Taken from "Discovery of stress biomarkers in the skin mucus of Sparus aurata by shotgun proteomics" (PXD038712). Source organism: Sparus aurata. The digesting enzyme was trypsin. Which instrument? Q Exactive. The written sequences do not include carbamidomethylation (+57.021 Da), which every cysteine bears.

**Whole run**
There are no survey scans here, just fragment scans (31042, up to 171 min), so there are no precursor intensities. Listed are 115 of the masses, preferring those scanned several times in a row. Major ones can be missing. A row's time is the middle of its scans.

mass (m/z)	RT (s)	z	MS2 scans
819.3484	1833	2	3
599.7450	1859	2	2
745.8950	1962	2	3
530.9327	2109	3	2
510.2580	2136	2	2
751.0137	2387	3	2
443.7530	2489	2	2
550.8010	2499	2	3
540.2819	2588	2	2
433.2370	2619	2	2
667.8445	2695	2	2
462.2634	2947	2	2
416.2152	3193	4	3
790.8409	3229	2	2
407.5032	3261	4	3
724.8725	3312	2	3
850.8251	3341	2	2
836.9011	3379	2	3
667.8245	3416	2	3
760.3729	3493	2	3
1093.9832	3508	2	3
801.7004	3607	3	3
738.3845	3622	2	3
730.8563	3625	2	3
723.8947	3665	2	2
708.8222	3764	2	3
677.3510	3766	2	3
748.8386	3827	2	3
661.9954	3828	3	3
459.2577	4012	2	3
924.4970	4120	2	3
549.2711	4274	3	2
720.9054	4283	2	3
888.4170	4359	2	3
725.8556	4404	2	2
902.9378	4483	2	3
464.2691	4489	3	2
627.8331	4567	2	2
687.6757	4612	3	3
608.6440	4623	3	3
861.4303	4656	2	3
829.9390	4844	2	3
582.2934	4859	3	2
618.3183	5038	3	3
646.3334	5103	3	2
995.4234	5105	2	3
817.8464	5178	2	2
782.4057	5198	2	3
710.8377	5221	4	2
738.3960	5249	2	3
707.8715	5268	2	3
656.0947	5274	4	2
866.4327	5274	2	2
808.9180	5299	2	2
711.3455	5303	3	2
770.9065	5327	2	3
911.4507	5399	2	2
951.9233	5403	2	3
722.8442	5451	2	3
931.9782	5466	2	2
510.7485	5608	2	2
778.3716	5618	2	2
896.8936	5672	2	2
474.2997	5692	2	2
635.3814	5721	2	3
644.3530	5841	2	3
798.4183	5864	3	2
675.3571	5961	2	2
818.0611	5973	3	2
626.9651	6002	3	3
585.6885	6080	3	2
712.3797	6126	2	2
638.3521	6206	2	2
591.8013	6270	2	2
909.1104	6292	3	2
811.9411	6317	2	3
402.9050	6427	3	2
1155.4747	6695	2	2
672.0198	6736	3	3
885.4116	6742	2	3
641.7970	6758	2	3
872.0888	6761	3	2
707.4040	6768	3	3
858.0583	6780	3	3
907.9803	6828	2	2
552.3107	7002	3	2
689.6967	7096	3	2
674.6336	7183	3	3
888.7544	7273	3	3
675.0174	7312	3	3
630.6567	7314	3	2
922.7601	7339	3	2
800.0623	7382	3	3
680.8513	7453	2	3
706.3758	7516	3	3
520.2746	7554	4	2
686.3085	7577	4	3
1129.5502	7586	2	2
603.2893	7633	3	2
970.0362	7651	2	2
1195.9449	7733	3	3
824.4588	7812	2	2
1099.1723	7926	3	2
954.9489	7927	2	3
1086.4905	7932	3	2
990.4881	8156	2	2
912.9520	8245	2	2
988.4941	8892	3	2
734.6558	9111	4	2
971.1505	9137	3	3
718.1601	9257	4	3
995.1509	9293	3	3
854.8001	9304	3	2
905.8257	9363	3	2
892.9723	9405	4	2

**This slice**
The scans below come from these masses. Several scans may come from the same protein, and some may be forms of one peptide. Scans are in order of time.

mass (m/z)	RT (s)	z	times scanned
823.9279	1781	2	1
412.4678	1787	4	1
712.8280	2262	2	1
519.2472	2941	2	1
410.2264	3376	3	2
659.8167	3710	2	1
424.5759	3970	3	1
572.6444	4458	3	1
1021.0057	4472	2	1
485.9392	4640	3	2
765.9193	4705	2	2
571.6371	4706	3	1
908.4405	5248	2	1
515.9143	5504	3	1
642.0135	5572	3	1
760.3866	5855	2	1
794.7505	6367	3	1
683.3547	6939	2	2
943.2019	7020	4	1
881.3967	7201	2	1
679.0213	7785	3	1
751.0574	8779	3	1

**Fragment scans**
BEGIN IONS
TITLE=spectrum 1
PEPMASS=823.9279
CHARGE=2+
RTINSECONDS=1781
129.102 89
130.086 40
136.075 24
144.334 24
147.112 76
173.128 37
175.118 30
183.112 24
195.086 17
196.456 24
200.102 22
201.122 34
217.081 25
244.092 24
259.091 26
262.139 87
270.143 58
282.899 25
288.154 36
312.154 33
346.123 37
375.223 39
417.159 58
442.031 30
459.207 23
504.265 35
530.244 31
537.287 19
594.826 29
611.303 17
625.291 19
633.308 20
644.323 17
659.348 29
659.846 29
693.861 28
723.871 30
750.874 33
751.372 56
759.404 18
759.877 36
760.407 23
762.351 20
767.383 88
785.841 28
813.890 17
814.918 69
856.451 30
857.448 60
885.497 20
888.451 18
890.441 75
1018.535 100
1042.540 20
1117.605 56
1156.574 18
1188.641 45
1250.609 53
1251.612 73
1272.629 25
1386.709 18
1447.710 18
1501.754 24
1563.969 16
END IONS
Plausible peptides: {"ISEEAVKKEEELDK": "near certain, 99%"}
Source protein: Protein phosphatase 1B (ppm1bb, A0A671YX04)
Annotation:
y8+ 1018.54
y1-H2O+ 129.10
y13++ 767.38
y2+ 262.14
y1+ 147.11
y7+ 890.44
p-H2O++ 814.92
SEEA internal 417.16
y9+ 1117.61
b13++ M+1 751.37
y10+ 1188.64
y1-NH3+ 130.09
y3+ 375.22
a2+ 173.13
SEE internal 346.12
y4+ 504.27
b2+ 201.12
b3-H2O+ 312.15
b13++ 750.87
b5+ 530.24
y12++ 723.87
y10++ 594.83
y11++ M+1 659.85
y11++ 659.35
EE internal 259.09
SE internal 217.08
b11+ 1272.63
b2-H2O+ 183.11
b4+ 459.21
y5+ 633.31
b8+ 885.50
y6+ 762.35
b6-H2O+ 611.30

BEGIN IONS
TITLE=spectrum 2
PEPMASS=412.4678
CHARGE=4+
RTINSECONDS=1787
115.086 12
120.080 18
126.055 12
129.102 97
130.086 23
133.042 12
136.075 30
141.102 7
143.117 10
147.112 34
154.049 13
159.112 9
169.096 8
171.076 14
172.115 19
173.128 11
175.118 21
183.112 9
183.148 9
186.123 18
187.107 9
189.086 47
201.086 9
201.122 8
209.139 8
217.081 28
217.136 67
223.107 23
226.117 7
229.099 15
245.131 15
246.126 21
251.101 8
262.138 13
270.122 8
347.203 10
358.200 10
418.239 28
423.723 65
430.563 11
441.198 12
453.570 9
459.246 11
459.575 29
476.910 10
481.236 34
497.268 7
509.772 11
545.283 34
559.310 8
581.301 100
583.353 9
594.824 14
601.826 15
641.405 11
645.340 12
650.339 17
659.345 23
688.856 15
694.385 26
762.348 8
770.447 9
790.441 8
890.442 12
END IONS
Same neutral mass as scan 1, at another charge and at about the same time. Recurring here: scan 1's b2+, y1+, y2+, y6+, y7+, y10++ and y11++.
Plausible peptides: {"ISEEAVKKEEELDK": "near certain, 99%"}
Source protein: Protein phosphatase 1B (ppm1bb, A0A671YX04)
Annotation:
y1-H2O+ 129.10
y1+ 147.11
y11++ 659.35
y1-NH3+ 130.09
y11-H2O++ 650.34
y10++ 594.82
y2+ 262.14
y7+ 890.44
b4-H2O+ 441.20
a2+ 173.13
y8++ 509.77
y3-NH3+ 358.20
b2-H2O+ 183.11
y6+ 762.35
y9++ 559.31
b2+ 201.12

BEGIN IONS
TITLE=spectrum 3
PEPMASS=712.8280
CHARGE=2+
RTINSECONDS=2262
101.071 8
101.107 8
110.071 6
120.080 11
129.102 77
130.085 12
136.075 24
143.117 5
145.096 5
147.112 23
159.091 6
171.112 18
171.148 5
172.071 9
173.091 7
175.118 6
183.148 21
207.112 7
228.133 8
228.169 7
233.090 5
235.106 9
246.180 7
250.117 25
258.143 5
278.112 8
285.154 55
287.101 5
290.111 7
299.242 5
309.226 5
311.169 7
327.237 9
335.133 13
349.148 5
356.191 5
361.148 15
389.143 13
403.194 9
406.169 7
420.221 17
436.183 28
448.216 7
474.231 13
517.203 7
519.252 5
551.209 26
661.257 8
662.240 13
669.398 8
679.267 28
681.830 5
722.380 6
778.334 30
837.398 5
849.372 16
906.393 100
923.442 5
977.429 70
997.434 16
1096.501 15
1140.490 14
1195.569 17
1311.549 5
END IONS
Plausible peptides: {"LGNYAGAVQDCEK": "near certain, 99%"}
Source protein: Small glutamine-rich tetratricopeptide repeat-containing protein alpha (SGTA, A0A671UIG8)
Annotation:
y8+ 906.39
y1-H2O+ 129.10
y9+ 977.43
b3+ 285.15
y6+ 778.33
y3+ 436.18
y5+ 679.27
y4+ 551.21
NY-CO internal 250.12
imm. Y 136.08
y1+ 147.11
b2+ 171.11
a4+ 420.22
y7+ 849.37
y10+ 1140.49
GNY internal 335.13
y5-NH3+ 662.24
y1-NH3+ 130.09
YA internal 235.11
GN internal 172.07
NY internal 278.11
imm. K 101.11
y5-H2O+ 661.26
VQ internal 228.13
imm. Q 101.07
GNYA internal 406.17
YA-CO internal 207.11
b4+ 448.22
NYA internal 349.15
y2-H2O+ 258.14
b5+ 519.25
a2+ 143.12
y12+ 1311.55
GAVQ internal 356.19
Probably mixed in: KVVVCDNGTGFVK, charge 2, m/z 711.87; its peaks: b2+ 228.17, y2+ 246.18, b3+ 327.24, y7+ 722.38, y9+ 997.43, y10+ 1096.50, y11+ 1195.57

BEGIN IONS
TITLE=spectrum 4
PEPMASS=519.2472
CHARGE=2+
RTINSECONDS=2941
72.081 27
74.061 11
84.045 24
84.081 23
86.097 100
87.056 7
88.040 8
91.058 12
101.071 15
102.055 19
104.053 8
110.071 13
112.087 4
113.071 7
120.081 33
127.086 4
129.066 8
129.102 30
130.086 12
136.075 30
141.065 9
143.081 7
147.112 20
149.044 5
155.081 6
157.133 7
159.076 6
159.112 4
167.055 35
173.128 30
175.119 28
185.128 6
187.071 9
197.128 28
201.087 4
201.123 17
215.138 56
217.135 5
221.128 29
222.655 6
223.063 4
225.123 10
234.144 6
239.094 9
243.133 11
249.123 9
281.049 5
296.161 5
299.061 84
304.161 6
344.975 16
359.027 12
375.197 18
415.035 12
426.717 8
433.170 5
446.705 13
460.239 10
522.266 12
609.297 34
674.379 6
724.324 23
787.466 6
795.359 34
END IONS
Plausible peptides: {"ELADSFAER": "near certain, 99%"}
Source protein: Nuclear factor 7, brain-like (LOC115595916, A0A671XLX3)
Annotation:
imm. L/I 86.10
a2+ 215.14
y5+ 609.30
y7+ 795.36
imm. F 120.08
y1+ 175.12
imm. E-H2O 84.05
y6+ 724.32
a1+ 102.06
y3+ 375.20
y4+ 522.27
b2+ 243.13
b2-H2O+ 225.12
imm. D 88.04
y2+ 304.16
b3-H2O+ 296.16
imm. R-NH3 112.09

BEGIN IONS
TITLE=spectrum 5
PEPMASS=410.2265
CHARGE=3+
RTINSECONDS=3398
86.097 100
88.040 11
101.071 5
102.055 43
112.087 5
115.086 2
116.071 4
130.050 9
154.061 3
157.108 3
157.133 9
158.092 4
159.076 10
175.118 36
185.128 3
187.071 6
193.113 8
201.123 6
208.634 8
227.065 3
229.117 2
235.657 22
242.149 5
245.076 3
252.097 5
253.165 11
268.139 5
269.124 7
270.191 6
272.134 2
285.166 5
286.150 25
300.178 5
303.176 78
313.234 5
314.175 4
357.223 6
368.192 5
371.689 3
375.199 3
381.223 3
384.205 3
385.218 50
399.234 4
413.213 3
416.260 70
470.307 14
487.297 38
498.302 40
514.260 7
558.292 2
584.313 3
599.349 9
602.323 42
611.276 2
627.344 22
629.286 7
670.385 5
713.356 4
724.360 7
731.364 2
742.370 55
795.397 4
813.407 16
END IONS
Plausible peptides: {"IRDLEDALQR": "near certain, 99%"}
Source protein: Keratin 5 (LOC115584555, A0A671UA90) (or a close relative)
Annotation:
imm. L/I 86.10
y2+ 303.18
y3+ 416.26
b6+ 742.37
b3+ 385.22
imm. E 102.06
y5+ 602.32
b4+ 498.30
y4+ 487.30
y1+ 175.12
y2-NH3+ 286.15
b5+ 627.34
b7+ 813.41
a4+ 470.31
imm. D 88.04
b2-NH3+ 253.17
DA-CO internal 159.08
a5+ 599.35
AL-CO internal 157.13
y3++ 208.63
b3++ 193.11
RDLE internal 514.26
b6-H2O+ 724.36
DA internal 187.07
b2+ 270.19
DL-CO internal 201.12
a3+ 357.22
LQ internal 242.15
y2-H2O+ 285.17
b3-NH3+ 368.19
imm. Q 101.07
imm. R-NH3 112.09
b7-H2O+ 795.40
y3-NH3+ 399.23
b5++ 314.18
y6-H2O+ 713.36
y1-NH3+ 158.09
ED-H2O internal 227.07
AL internal 185.13
y5-H2O+ 584.31
b6++ 371.69
ED internal 245.08
y1-H2O+ 157.11
y6+ 731.36
RD internal 272.13
y9++ 558.29
DL internal 229.12

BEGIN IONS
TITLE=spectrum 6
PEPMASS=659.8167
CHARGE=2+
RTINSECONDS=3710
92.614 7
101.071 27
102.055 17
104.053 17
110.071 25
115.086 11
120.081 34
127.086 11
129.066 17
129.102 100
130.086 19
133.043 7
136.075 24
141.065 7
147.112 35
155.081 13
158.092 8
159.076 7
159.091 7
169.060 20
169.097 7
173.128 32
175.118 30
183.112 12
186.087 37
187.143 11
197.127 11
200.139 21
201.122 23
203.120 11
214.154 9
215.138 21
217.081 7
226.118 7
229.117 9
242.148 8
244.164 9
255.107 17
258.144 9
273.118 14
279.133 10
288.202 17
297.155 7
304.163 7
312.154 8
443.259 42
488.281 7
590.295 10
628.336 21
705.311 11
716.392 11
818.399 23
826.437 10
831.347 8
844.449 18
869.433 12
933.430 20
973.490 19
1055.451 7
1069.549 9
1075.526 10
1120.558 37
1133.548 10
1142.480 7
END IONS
Plausible peptides: {"GQSIDDIM(+15.99)PAQK": "near certain, 99%"}
Source protein: creatine kinase (CKB, A0A671XBG1)
Annotation:
y1-H2O+ 129.10
y4+ 443.26
b2+ 186.09
y1+ 147.11
imm. Q 101.07
y7+ 818.40
y8+ 933.43
b2-NH3+ 169.06
y1-NH3+ 130.09
imm. M 104.05
b3-H2O+ 255.11
b3+ 273.12
y8-CH4SO+ 869.43
y5+ 590.30
y10+ 1133.55
y10-CH4SO+ 1069.55
y2-NH3+ 258.14
a2+ 158.09
PAQ internal 297.16

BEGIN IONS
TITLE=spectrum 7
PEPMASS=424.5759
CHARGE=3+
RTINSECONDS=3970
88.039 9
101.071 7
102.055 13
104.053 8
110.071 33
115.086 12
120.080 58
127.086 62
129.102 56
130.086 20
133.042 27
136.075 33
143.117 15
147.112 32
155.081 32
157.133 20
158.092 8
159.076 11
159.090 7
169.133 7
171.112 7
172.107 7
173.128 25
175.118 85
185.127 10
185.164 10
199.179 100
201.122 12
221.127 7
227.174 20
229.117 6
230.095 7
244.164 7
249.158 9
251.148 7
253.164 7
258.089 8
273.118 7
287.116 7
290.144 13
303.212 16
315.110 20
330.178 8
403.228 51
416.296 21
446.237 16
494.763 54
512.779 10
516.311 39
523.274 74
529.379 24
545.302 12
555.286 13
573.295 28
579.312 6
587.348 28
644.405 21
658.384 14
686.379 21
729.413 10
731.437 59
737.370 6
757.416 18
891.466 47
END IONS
Plausible peptides: {"LLGPCSDILKR": "near certain, 99%"}
Source protein: cAMP-dependent protein kinase type I-alpha regulatory subunit (PRKAR1A, A0A671UCD8)
Annotation:
a2+ 199.18
y1+ 175.12
y9++ 523.27
y6+ 731.44
y8++ 494.76
y7+ 891.47
imm. C(cam) 133.04
y4+ 529.38
y3+ 416.30
y5+ 644.41
b2+ 227.17
GPC internal 315.11
y2+ 303.21
y7++ 446.24
imm. D 88.04
y1-NH3+ 158.09
y8+++ 330.18

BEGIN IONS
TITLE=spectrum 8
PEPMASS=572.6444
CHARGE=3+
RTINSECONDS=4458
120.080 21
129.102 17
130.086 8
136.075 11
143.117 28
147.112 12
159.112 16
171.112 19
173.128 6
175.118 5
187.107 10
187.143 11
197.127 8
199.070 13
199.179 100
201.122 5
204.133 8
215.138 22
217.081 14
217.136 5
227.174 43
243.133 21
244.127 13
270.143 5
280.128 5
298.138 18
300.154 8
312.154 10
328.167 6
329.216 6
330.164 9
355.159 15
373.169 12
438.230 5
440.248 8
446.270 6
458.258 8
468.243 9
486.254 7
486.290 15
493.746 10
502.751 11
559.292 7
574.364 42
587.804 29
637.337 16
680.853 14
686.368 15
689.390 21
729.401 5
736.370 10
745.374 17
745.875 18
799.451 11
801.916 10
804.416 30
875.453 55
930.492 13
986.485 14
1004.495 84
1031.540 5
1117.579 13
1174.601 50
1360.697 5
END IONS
Plausible peptides: {"ILESVGIEADDTRLGK": "near certain, 99%"}
Source protein: Large ribosomal subunit protein P2 (LOC115579752, A0A671TSZ7)
Annotation:
a2+ 199.18
y9+ 1004.50
y8+ 875.45
y11+ 1174.60
b2+ 227.17
y5+ 574.36
y7+ 804.42
y11++ 587.80
GI-CO internal 143.12
LE-CO internal 215.14
y6+ 689.39
LE internal 243.13
GI internal 171.11
y14++ M+1 745.88
y1-H2O+ 129.10
y14++ 745.37
y3++ 159.11
y12++ 637.34
y9-H2O+ 986.49
y13++ 680.85
ES internal 217.08
SVG internal 244.13
y10+ 1117.58
ES-H2O internal 199.07
ESVG internal 373.17
y1+ 147.11
y9++ 502.75
y14-H2O++ 736.37
LES-H2O internal 312.15
y15++ 801.92
y2-NH3+ 187.11
y9-H2O++ 493.75
LES internal 330.16
y2+ 204.13
GIE internal 300.15
y1-NH3+ 130.09
y10++ 559.29
y8++ 438.23
y13+ 1360.70

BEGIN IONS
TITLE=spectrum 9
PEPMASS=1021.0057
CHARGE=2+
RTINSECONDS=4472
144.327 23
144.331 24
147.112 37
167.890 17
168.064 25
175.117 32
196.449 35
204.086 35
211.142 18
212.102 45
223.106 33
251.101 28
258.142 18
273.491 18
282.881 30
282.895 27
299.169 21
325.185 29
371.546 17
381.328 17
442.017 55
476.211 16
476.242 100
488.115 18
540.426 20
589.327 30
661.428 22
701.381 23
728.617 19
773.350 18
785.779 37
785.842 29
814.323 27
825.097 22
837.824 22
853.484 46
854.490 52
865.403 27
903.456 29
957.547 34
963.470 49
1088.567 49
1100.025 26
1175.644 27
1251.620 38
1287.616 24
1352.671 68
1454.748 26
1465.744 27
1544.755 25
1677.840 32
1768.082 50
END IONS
Plausible peptides: {"SYNPNLTYNSGQIITNNK": "very likely, 90%"}
Source protein: GTPase IMAP family member 4-like (LOC115589376, A0A671XKE0)
Annotation:
y4+ 476.24
y12+ 1352.67
y10+ 1088.57
y11+ 1251.62
y1+ 147.11
a2+ 223.11
y5+ 589.33
PNL internal 325.19
b2+ 251.10
y13+ 1465.74
GQI internal 299.17
b7-NH3+ 773.35

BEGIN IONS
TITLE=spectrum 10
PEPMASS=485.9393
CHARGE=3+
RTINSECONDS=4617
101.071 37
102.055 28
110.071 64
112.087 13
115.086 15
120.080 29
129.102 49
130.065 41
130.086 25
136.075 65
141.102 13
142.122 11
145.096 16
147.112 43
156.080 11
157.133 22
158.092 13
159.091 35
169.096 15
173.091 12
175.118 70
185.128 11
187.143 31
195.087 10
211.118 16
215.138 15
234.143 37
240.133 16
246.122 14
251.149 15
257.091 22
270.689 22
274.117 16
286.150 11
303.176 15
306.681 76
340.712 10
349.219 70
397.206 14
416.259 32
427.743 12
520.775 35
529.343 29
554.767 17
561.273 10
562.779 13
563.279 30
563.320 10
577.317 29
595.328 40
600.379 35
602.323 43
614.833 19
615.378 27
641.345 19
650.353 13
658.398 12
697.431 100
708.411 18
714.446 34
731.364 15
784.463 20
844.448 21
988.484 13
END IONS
Compared with scan 5, the neutral mass is about 227.14 Da heavier. Recurring here: scan 5's y1+, y2+, y3+, y5+ and y6+. Moved by the same mass, divided by the ion's charge: scan 5's b3++ to 306.68 (b5++ here), b5++ to 427.74 (b7++ here).
Plausible peptides: {"ARIRDLEDALQR": "near certain, 99%"}
Source protein: Keratin 5 (LOC115584555, A0A671UA90) (or a close relative)
Annotation:
b5++ 306.68
y1+ 175.12
y5+ 602.32
b5-NH3+ 595.33
imm. Q 101.07
b9++ 520.78
y3+ 416.26
b10++ 577.32
imm. E 102.06
y7+ 844.45
y10++ 614.83
b11++ 641.35
b6-NH3+ 708.41
b2-NH3+ 211.12
y2+ 303.18
y6+ 731.36
y1-NH3+ 158.09
imm. R-NH3 112.09
b7++ 427.74
y2-NH3+ 286.15

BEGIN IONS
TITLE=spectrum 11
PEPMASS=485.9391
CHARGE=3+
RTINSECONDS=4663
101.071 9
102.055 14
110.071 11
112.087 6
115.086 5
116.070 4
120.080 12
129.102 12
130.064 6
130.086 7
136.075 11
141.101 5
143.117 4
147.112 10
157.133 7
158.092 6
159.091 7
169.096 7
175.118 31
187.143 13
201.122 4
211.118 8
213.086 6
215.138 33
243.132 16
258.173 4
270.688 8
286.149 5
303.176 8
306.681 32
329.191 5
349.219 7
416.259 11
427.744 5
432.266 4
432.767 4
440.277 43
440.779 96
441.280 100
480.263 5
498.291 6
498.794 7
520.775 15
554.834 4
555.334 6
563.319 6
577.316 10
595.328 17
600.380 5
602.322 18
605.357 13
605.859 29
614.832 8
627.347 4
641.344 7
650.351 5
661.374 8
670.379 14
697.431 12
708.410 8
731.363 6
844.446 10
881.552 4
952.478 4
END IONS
The same precursor as scan 10. Shared peaks include that scan's b11++, y1+, y2+, y3+, y5+, y6+, y7+ and y10++.
Plausible peptides: {"ARIRDLEDALQR": "near certain, 99%"}
Source protein: Keratin 5 (LOC115584555, A0A671UA90) (or a close relative)
Annotation:
b5++ 306.68
y1+ 175.12
y5+ 602.32
b5-NH3+ 595.33
b9++ 520.78
imm. E 102.06
y3+ 416.26
b10++ 577.32
y7+ 844.45
imm. Q 101.07
b2-NH3+ 211.12
y10++ 614.83
b6-NH3+ 708.41
y2+ 303.18
b11++ 641.34
imm. R-NH3 112.09
y6+ 731.36
y1-NH3+ 158.09
y2-NH3+ 286.15
b7++ 427.74
p-NH3+++ 480.26
b8-NH3+ 952.48

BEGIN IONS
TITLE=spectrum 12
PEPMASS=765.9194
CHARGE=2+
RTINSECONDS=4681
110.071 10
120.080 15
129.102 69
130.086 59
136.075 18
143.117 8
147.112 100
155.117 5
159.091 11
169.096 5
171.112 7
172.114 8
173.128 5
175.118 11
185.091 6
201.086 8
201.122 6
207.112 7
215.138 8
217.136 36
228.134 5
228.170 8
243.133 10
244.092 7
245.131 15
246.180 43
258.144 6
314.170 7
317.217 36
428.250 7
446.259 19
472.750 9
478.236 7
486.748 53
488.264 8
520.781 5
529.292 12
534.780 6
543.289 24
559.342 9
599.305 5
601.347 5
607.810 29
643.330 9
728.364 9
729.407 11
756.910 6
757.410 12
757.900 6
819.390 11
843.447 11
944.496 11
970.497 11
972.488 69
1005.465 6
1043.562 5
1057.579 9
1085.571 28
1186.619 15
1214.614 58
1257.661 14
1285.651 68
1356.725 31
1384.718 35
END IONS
Plausible peptides: {"MISRLQNEIEAVK": "near certain, 98%"}
Source protein: Keratin 5 (LOC115584555, A0A671UA90) (or a close relative)
Annotation:
y1+ 147.11
y1-H2O+ 129.10
b8+ 972.49
b11+ 1285.65
y1-NH3+ 130.09
b10+ 1214.61
b8++ 486.75
y2+ 246.18
y3+ 317.22
a2+ 217.14
b12+ 1384.72
a12+ 1356.73
b10++ 607.81
b9+ 1085.57
b9++ 543.29
y4+ 446.26
b2+ 245.13
a10+ 1186.62
a11+ 1257.66
p-H2O++ M+1 757.41
b6+ 729.41
a8+ 944.50
b7+ 843.45
EI internal 243.13
a9+ 1057.58
b11++ 643.33
y5+ 559.34
EA internal 201.09
AV-CO internal 143.12
b4+ 488.26
y2-H2O+ 228.17
EI-CO internal 215.14
b8-NH3++ 478.24
IEA internal 314.17
NE internal 244.09
y4-H2O+ 428.25
AV internal 171.11
p-H2O++ 756.91
b9-NH3++ 534.78
IS internal 201.12
b5+ 601.35
IS-CO internal 173.13
y9+ 1043.56

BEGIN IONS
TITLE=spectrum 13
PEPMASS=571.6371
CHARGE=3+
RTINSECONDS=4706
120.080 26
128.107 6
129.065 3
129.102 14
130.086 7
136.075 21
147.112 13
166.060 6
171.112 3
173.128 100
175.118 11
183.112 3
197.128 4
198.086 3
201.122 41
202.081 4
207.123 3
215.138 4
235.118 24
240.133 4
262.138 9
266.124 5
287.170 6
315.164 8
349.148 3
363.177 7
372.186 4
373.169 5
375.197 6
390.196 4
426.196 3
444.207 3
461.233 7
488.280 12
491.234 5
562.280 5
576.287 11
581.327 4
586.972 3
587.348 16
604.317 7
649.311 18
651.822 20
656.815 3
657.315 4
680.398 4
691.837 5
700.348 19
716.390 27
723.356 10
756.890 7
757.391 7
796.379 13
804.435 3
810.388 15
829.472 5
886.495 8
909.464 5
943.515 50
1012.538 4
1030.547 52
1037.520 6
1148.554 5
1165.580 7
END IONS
Plausible peptides: {"SIIPHQQLFSTAQDK": "near certain, 99%"}
Source protein: Peptide-N(4)-(N-acetyl-beta-glucosaminyl)asparagine amidase (NGLY1, A0A671WCM9)
Annotation:
a2+ 173.13
b2+ 201.12
imm. F 120.08
PH internal 235.12
y11++ 651.82
y12++ 700.35
y6+ 649.31
y1-H2O+ 129.10
y1+ 147.11
y7+ 796.38
y2+ 262.14
PHQQL internal 604.32
y13++ M+1 757.39
y4+ 461.23
y13++ 756.89
PHQ internal 363.18
y1-NH3+ 130.09
y10+ 1165.58
y9+ 1037.52
y8+ 909.46
y10-NH3+ 1148.55
HQ internal 266.12
y5+ 562.28
y12-NH3++ 691.84
PHQQ internal 491.23
y3-NH3+ 373.17
y3+ 390.20
y3-H2O+ 372.19
b2-H2O+ 183.11
PH-CO internal 207.12
y4-NH3+ 444.21
b7+ 804.44
Probably mixed in: ISGGLEVLAER, charge 2, m/z 572.32; its peaks: y1+ 175.12, b4+ 315.16, y3+ 375.20, y4+ 488.28, y5+ 587.35, y6+ 716.39, y7+ 829.47, y8+ 886.50, y9+ 943.52, y10+ 1030.55

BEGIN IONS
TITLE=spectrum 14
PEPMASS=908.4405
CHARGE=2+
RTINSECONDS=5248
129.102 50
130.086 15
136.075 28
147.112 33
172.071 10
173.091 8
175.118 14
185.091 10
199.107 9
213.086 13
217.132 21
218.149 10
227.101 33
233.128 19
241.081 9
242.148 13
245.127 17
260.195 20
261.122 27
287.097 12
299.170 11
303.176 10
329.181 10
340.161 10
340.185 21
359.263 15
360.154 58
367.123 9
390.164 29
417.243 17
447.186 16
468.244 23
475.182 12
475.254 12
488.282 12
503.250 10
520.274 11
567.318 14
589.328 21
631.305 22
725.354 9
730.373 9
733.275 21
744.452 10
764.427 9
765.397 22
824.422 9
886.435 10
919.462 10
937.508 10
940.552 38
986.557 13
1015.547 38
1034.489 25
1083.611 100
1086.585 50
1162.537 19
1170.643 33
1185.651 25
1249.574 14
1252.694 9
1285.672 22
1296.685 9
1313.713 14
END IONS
Plausible peptides: {"GNDPFDSPGGQTANVVLK": "very likely, 90%"}
Source protein: Uncharacterized LOC115567583 (si:ch73-95l15.5, A0A671VA61)
Annotation:
y11+ 1083.61
DPF internal 360.15
y1-H2O+ 129.10
y1+ 147.11
y12+ 1170.64
y15++ 765.40
y13+ 1285.67
b7+ 733.28
y2+ 260.20
PFDS internal 447.19
y3+ 359.26
y1-NH3+ 130.09
y10+ 986.56
b3+ 287.10
DPFD internal 475.18
b2+ 172.07
y7+ 744.45
PGGQ internal 340.16
b4-NH3+ 367.12

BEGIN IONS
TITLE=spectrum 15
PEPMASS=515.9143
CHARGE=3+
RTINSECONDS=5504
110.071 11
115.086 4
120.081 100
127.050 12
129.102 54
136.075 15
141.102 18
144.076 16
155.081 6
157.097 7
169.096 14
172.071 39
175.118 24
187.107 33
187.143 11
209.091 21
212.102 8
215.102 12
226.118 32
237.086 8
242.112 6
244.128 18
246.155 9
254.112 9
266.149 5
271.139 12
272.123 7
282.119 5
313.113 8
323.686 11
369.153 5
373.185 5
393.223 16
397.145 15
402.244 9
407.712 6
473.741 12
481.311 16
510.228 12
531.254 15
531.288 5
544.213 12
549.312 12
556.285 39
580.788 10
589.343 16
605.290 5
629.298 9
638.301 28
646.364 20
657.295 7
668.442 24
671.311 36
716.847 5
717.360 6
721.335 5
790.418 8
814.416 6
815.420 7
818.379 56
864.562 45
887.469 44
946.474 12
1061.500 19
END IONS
Plausible peptides: {"NGVDVDKFDYFAR": "likely, 75%", "none of these": "long shot, 25%"}
Annotation:
imm. F 120.08
y6+ 818.38
GV-CO internal 129.10
y4+ 556.29
b2+ 172.07
y5+ 671.31
VD-CO internal 187.11
y10++ 638.30
y1+ 175.12
y8+ 1061.50
DK internal 244.13
y3+ 393.22
a2+ 144.08
y8++ 531.25
imm. Y 136.08
b3+ 271.14
y7++ 473.74
y7+ 946.47
VD internal 215.10
y9++ 580.79
y2+ 246.16
b3-NH3+ 254.11
y10-H2O++ 629.30
GV internal 157.10
GVD internal 272.12

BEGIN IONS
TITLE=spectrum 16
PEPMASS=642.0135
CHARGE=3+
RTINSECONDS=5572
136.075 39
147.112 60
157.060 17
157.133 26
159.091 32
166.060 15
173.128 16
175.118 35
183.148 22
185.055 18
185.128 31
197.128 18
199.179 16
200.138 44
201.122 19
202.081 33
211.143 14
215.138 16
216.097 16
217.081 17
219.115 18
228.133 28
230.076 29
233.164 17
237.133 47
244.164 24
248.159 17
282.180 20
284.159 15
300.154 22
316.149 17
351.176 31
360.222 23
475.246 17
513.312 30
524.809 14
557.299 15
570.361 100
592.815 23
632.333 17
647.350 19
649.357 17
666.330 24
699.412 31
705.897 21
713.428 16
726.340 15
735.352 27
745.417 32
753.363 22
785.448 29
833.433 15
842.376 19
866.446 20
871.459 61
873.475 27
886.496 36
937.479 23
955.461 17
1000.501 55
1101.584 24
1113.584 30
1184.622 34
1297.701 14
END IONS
Plausible peptides: {"VHNPFASLTATSQPIAAAK": "near certain, 99%"}
Source protein: Ubiquitin conjugation factor E4 B (UBE4B, A0A671V0X1)
Annotation:
y6+ 570.36
y1+ 147.11
b2+ 237.13
y2-H2O+ 200.14
y9+ 886.50
b3+ 351.18
y8+ 785.45
b7-H2O+ 735.35
b6+ 666.33
y4+ 360.22
b7+ 753.36
b8+ 866.45
PIA internal 282.18
y2-NH3+ 201.12
b9-H2O++ 475.25

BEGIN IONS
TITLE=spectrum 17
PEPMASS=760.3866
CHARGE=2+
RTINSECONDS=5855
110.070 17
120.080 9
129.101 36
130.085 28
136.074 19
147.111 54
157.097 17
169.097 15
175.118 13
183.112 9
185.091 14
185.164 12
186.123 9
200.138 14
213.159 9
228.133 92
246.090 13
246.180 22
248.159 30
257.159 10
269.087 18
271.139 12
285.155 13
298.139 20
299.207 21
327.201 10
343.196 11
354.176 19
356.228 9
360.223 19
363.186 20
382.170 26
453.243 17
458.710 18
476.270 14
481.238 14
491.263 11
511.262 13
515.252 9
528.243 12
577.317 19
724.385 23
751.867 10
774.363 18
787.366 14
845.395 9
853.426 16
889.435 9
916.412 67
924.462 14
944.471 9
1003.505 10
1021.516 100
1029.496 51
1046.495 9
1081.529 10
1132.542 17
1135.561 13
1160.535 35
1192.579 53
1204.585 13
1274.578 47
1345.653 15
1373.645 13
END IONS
Plausible peptides: {"(-17.03)-QVREYQELMNVK": "very likely, 90%"}
Source protein: Keratin 5 (LOC115584555, A0A671UA90) (or a close relative)
Annotation:
b7+ 916.41
y1+ 147.11
b8+ 1029.50
b10+ 1274.58
y1-H2O+ 129.10
b9+ 1160.54
y1-NH3+ 130.09
y2+ 246.18
imm. Y 136.07
y3+ 360.22
b7++ 458.71
a9+ 1132.54
a11+ 1345.65
b6+ 787.37
b11+ 1373.65
y3-NH3+ 343.20
y4+ 491.26
p-NH3++ 751.87
b8++ 515.25
a2+ 183.11

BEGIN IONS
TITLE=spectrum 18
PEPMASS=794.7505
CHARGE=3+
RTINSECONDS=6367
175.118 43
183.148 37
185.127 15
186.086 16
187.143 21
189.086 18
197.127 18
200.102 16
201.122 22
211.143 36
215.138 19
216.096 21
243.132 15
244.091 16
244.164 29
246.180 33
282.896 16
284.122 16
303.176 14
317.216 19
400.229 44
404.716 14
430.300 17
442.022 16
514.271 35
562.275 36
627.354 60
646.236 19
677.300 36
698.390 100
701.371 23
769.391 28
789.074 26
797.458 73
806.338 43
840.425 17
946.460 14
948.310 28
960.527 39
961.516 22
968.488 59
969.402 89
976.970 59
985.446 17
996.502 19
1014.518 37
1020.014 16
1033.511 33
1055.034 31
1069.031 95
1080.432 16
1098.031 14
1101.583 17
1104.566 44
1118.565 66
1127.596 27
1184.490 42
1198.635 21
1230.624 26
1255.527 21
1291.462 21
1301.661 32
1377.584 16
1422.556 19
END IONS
Plausible peptides: {"GQRANLEAQIAEAEERGELAVK": "near certain, 99%"}
Source protein: Keratin 5 (LOC115584555, A0A671UA90) (or a close relative)
Annotation:
b20++ 1069.03
b21++ 1118.57
b9+ 968.49
b18++ 976.97
y2+ 246.18
b19++ 1033.51
y12+ 1301.66
b7+ 769.39
y11+ 1230.62
p-NH3+++ 789.07
y3+ 317.22
y10+ 1101.58
b8+ 840.43
y4+ 430.30
b2+ 186.09
Probably mixed in: STPLRDVTGSLASQYEDQMQR, charge 3, m/z 794.72; its peaks: y1+ 175.12, b2+ 189.09, y2+ 303.18, y4+ 562.28, y5+ 677.30, y6+ 806.34, y7+ 969.40, b10+ 1014.52, b11+ 1127.60, y9+ 1184.49, b12+ 1198.64, y10+ 1255.53

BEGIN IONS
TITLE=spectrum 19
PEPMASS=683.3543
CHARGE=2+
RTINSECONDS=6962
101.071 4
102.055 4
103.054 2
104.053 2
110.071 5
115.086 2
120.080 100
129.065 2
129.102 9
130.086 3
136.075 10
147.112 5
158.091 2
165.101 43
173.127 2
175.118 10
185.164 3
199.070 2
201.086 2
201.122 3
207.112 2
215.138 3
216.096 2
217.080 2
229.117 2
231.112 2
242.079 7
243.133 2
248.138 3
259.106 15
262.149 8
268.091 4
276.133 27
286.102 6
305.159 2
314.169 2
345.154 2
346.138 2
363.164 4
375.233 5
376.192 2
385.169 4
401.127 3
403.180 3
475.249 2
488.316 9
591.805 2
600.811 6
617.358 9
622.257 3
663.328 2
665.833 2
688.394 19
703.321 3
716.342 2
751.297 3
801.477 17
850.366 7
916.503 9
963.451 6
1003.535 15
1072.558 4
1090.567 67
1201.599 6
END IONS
Plausible peptides: {"FQSSDLAELISR": "near certain, 99%"}
Source protein: Envoplakin-like (LOC115575925, A0A671U1W8)
Annotation:
imm. F 120.08
y10+ 1090.57
b2+ 276.13
y6+ 688.39
y7+ 801.48
y9+ 1003.54
b2-NH3+ 259.11
y1+ 175.12
y5+ 617.36
y4+ 488.32
y8+ 916.50
y2+ 262.15
y11-NH3+ 1201.60
y11-H2O++ 600.81
y3+ 375.23
y10-H2O+ 1072.56
imm. Q 101.07
b3+ 363.16
imm. E 102.06
IS internal 201.12
EL-CO internal 215.14
a2+ 248.14
SSDL internal 403.18
b3-H2O+ 345.15
QS internal 216.10
b3-NH3+ 346.14
LAE internal 314.17
IS-CO internal 173.13
y1-NH3+ 158.09
AE internal 201.09
EL internal 243.13
DL internal 229.12

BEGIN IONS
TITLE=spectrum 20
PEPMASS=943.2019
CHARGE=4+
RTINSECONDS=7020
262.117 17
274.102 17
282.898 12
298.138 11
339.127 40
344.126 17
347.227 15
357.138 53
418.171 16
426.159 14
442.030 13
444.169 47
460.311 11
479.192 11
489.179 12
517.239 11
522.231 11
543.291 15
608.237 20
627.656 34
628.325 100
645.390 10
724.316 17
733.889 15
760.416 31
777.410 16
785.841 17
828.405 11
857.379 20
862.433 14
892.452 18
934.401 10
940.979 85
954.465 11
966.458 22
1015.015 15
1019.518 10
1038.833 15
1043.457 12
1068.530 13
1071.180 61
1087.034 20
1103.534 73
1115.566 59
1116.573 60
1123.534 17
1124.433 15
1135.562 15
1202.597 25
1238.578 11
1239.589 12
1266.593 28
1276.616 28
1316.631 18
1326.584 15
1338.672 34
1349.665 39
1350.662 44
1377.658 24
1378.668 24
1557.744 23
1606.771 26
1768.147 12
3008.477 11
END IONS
Plausible peptides: {"(+42.01)-SGSTSPPPSAEVVGTEGCFPPGYKPFKPEEHGLER": "very likely, 90%"}
Source protein: selenide, water dikinase (SEPHS2, A0A671TV49)
Annotation:
y16++ 940.98
y30+++ 1103.53
y29+++ 1071.18
b4-H2O+ 357.14
b5-H2O+ 444.17
y11+ 1338.67
y16+++ 627.66
y22++ 1266.59
y28++ 1557.74
y8+ 966.46
y15++ 892.45
b3+ 274.10
PPGYK internal 543.29
y12++ 733.89
y28+++ 1038.83
b13+ M+1 1239.59
b13+ 1238.58

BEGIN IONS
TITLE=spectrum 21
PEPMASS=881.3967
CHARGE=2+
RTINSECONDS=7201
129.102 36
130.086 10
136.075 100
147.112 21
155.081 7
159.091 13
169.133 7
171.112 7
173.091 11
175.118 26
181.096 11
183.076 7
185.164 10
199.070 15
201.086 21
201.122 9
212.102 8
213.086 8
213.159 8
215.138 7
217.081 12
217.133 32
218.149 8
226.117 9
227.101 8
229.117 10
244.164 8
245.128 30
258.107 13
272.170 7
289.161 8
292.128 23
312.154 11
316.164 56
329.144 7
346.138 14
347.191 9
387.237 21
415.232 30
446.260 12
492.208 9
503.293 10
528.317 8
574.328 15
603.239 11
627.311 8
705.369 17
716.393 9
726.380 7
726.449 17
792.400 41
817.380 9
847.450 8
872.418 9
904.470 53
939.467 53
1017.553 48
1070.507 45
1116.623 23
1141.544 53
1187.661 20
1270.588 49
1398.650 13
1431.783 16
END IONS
Plausible peptides: {"EAYQEAMFSMATLNR": "near certain, 99%"}
Source protein: selenide, water dikinase (SEPHS2, A0A671TV49)
Annotation:
imm. Y 136.08
y8+ 939.47
y10+ 1141.54
y11+ 1270.59
y9+ 1070.51
y7+ 792.40
y1+ 175.12
YQ internal 292.13
b2+ 201.09
y6+ 705.37
y5+ 574.33
b3-H2O+ 346.14
y12+ 1398.65
QE internal 258.11
a2+ 173.09
b5-H2O+ 603.24
y4+ 503.29
b4+ 492.21
y2+ 289.16
b2-H2O+ 183.08
QEA internal 329.14
TL internal 215.14
Probably mixed in: ESIPFAVIGSNTVVEAK, charge 2, m/z 880.97; its peaks: y1+ 147.11, b2+ 217.08, y2+ 218.15, y3+ 347.19, y4+ 446.26, y8+ 847.45, y9+ 904.47, y10+ 1017.55, y11+ 1116.62, y12+ 1187.66, y14+ 1431.78

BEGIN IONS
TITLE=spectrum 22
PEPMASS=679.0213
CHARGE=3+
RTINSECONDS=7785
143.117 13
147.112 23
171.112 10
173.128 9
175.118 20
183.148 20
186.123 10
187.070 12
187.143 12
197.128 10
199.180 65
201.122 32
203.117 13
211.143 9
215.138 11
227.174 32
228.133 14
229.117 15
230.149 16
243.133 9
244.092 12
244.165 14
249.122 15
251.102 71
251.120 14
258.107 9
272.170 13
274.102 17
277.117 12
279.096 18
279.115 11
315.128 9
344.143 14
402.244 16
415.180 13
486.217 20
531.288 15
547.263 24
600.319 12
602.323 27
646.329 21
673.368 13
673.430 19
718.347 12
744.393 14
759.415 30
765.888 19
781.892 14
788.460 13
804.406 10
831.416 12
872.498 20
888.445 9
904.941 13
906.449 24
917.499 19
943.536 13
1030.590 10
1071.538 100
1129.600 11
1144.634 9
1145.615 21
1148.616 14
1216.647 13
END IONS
Plausible peptides: {"LLFMANEADLEDGLSIRK": "near certain, 99%"}
Source protein: Translation initiation factor eIF2B subunit gamma (EIF2B3, A0A671X990)
Annotation:
a2+ 199.18
b2+ 227.17
y1+ 147.11
y10+ 1145.62
y8+ 917.50
y6+ 673.43
y14++ 765.89
y16++ 904.94
y11+ 1216.65
y7+ 788.46
LEDG internal 415.18
y15++ 831.42
y11-NH3++ 600.32
y9+ 1030.59
ANE internal 315.13

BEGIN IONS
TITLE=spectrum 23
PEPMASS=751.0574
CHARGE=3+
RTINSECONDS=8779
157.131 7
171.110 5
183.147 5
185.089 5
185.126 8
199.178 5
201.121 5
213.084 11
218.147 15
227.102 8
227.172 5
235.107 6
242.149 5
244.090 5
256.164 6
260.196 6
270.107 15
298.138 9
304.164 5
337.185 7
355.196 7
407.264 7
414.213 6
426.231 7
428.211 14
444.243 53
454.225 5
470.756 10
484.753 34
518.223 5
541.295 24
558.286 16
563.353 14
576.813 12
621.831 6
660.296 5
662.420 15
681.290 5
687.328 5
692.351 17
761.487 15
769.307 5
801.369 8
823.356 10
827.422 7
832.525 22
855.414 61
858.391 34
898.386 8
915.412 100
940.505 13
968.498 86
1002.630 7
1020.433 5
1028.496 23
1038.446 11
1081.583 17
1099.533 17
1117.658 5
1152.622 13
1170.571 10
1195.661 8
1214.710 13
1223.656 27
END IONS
Plausible peptides: {"MRYVAAYLLAALGGNENPEAK": "near certain, 99%"}
Source protein: Large ribosomal subunit protein P2 (LOC115579752, A0A671TSZ7)
Annotation:
y9+ 915.41
b8+ 968.50
b7+ 855.41
y4+ 444.24
b8++ 484.75
y8+ 858.39
b11+ 1223.66
b9++ 541.30
y10+ 1028.50
b9+ 1081.58
y11+ 1099.53
b6+ 692.35
y5+ 558.29
y2+ 218.15
b7++ 428.21
a8+ 940.51
b10+ 1152.62
b10++ 576.81
y12+ 1170.57
PEA internal 298.14
LA internal 185.13
y9-NH3+ 898.39
a11+ 1195.66
y7+ 801.37
PE internal 227.10
y4-H2O+ 426.23
LA-CO internal 157.13
a7+ 827.42
LAA internal 256.16
AY internal 235.11
y6+ 687.33
VA internal 171.11
NE internal 244.09
LL internal 227.17
VAA internal 242.15
LL-CO internal 199.18
y2-NH3+ 201.12

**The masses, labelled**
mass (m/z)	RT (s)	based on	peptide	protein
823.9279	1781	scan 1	ISEEAVKKEEELDK	ppm1bb
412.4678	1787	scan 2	ISEEAVKKEEELDK	ppm1bb
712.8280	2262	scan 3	LGNYAGAVQDCEK	SGTA
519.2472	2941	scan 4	ELADSFAER	Nuclear factor 7, brain-like (A0A671XLX3)
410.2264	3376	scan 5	IRDLEDALQR	Keratin 5 (A0A671UA90) (or a close relative)
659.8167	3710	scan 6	GQSIDDIM(+15.99)PAQK	CKB
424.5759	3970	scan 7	LLGPCSDILKR	PRKAR1A
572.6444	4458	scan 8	ILESVGIEADDTRLGK	Large ribosomal subunit protein P2 (A0A671TSZ7)
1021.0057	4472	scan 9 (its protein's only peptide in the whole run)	SYNPNLTYNSGQIITNNK	GTPase IMAP family member 4-like (A0A671XKE0) (rests on one peptide)
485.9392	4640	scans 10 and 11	ARIRDLEDALQR	Keratin 5 (A0A671UA90) (or a close relative)
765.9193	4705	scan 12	MISRLQNEIEAVK	Keratin 5 (A0A671UA90) (or a close relative)
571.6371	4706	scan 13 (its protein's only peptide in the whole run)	SIIPHQQLFSTAQDK	NGLY1 (rests on one peptide)
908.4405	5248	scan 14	GNDPFDSPGGQTANVVLK	si:ch73-95l15.5
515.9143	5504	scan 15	NGVDVDKFDYFAR (uncertain)	-
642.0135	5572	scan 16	VHNPFASLTATSQPIAAAK	UBE4B
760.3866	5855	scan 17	(-17.03)-QVREYQELMNVK	Keratin 5 (A0A671UA90) (or a close relative)
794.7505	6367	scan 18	GQRANLEAQIAEAEERGELAVK	Keratin 5 (A0A671UA90) (or a close relative)
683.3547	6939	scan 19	FQSSDLAELISR	Envoplakin-like (A0A671U1W8)
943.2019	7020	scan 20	(+42.01)-SGSTSPPPSAEVVGTEGCFPPGYKPFKPEEHGLER	SEPHS2
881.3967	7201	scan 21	EAYQEAMFSMATLNR	SEPHS2
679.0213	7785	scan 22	LLFMANEADLEDGLSIRK	EIF2B3
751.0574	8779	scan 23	MRYVAAYLLAALGGNENPEAK	Large ribosomal subunit protein P2 (A0A671TSZ7)

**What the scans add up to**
- Scans 5, 10, 11, 12, 17 and 18: 5 peptides of Keratin 5 (LOC115584555, A0A671UA90). These scans cover residues 380-414, 418-429 and 437-448 of its 561 residues.
- Scans 8 and 23: 2 peptides of Large ribosomal subunit protein P2 (LOC115579752, A0A671TSZ7). These scans cover residues 1-21 and 26-41 of its 110 residues.
- Scans 20 and 21: 2 peptides of selenide, water dikinase (SEPHS2, A0A671TV49). These scans cover residues 2-36 and 252-266 of its 421 residues.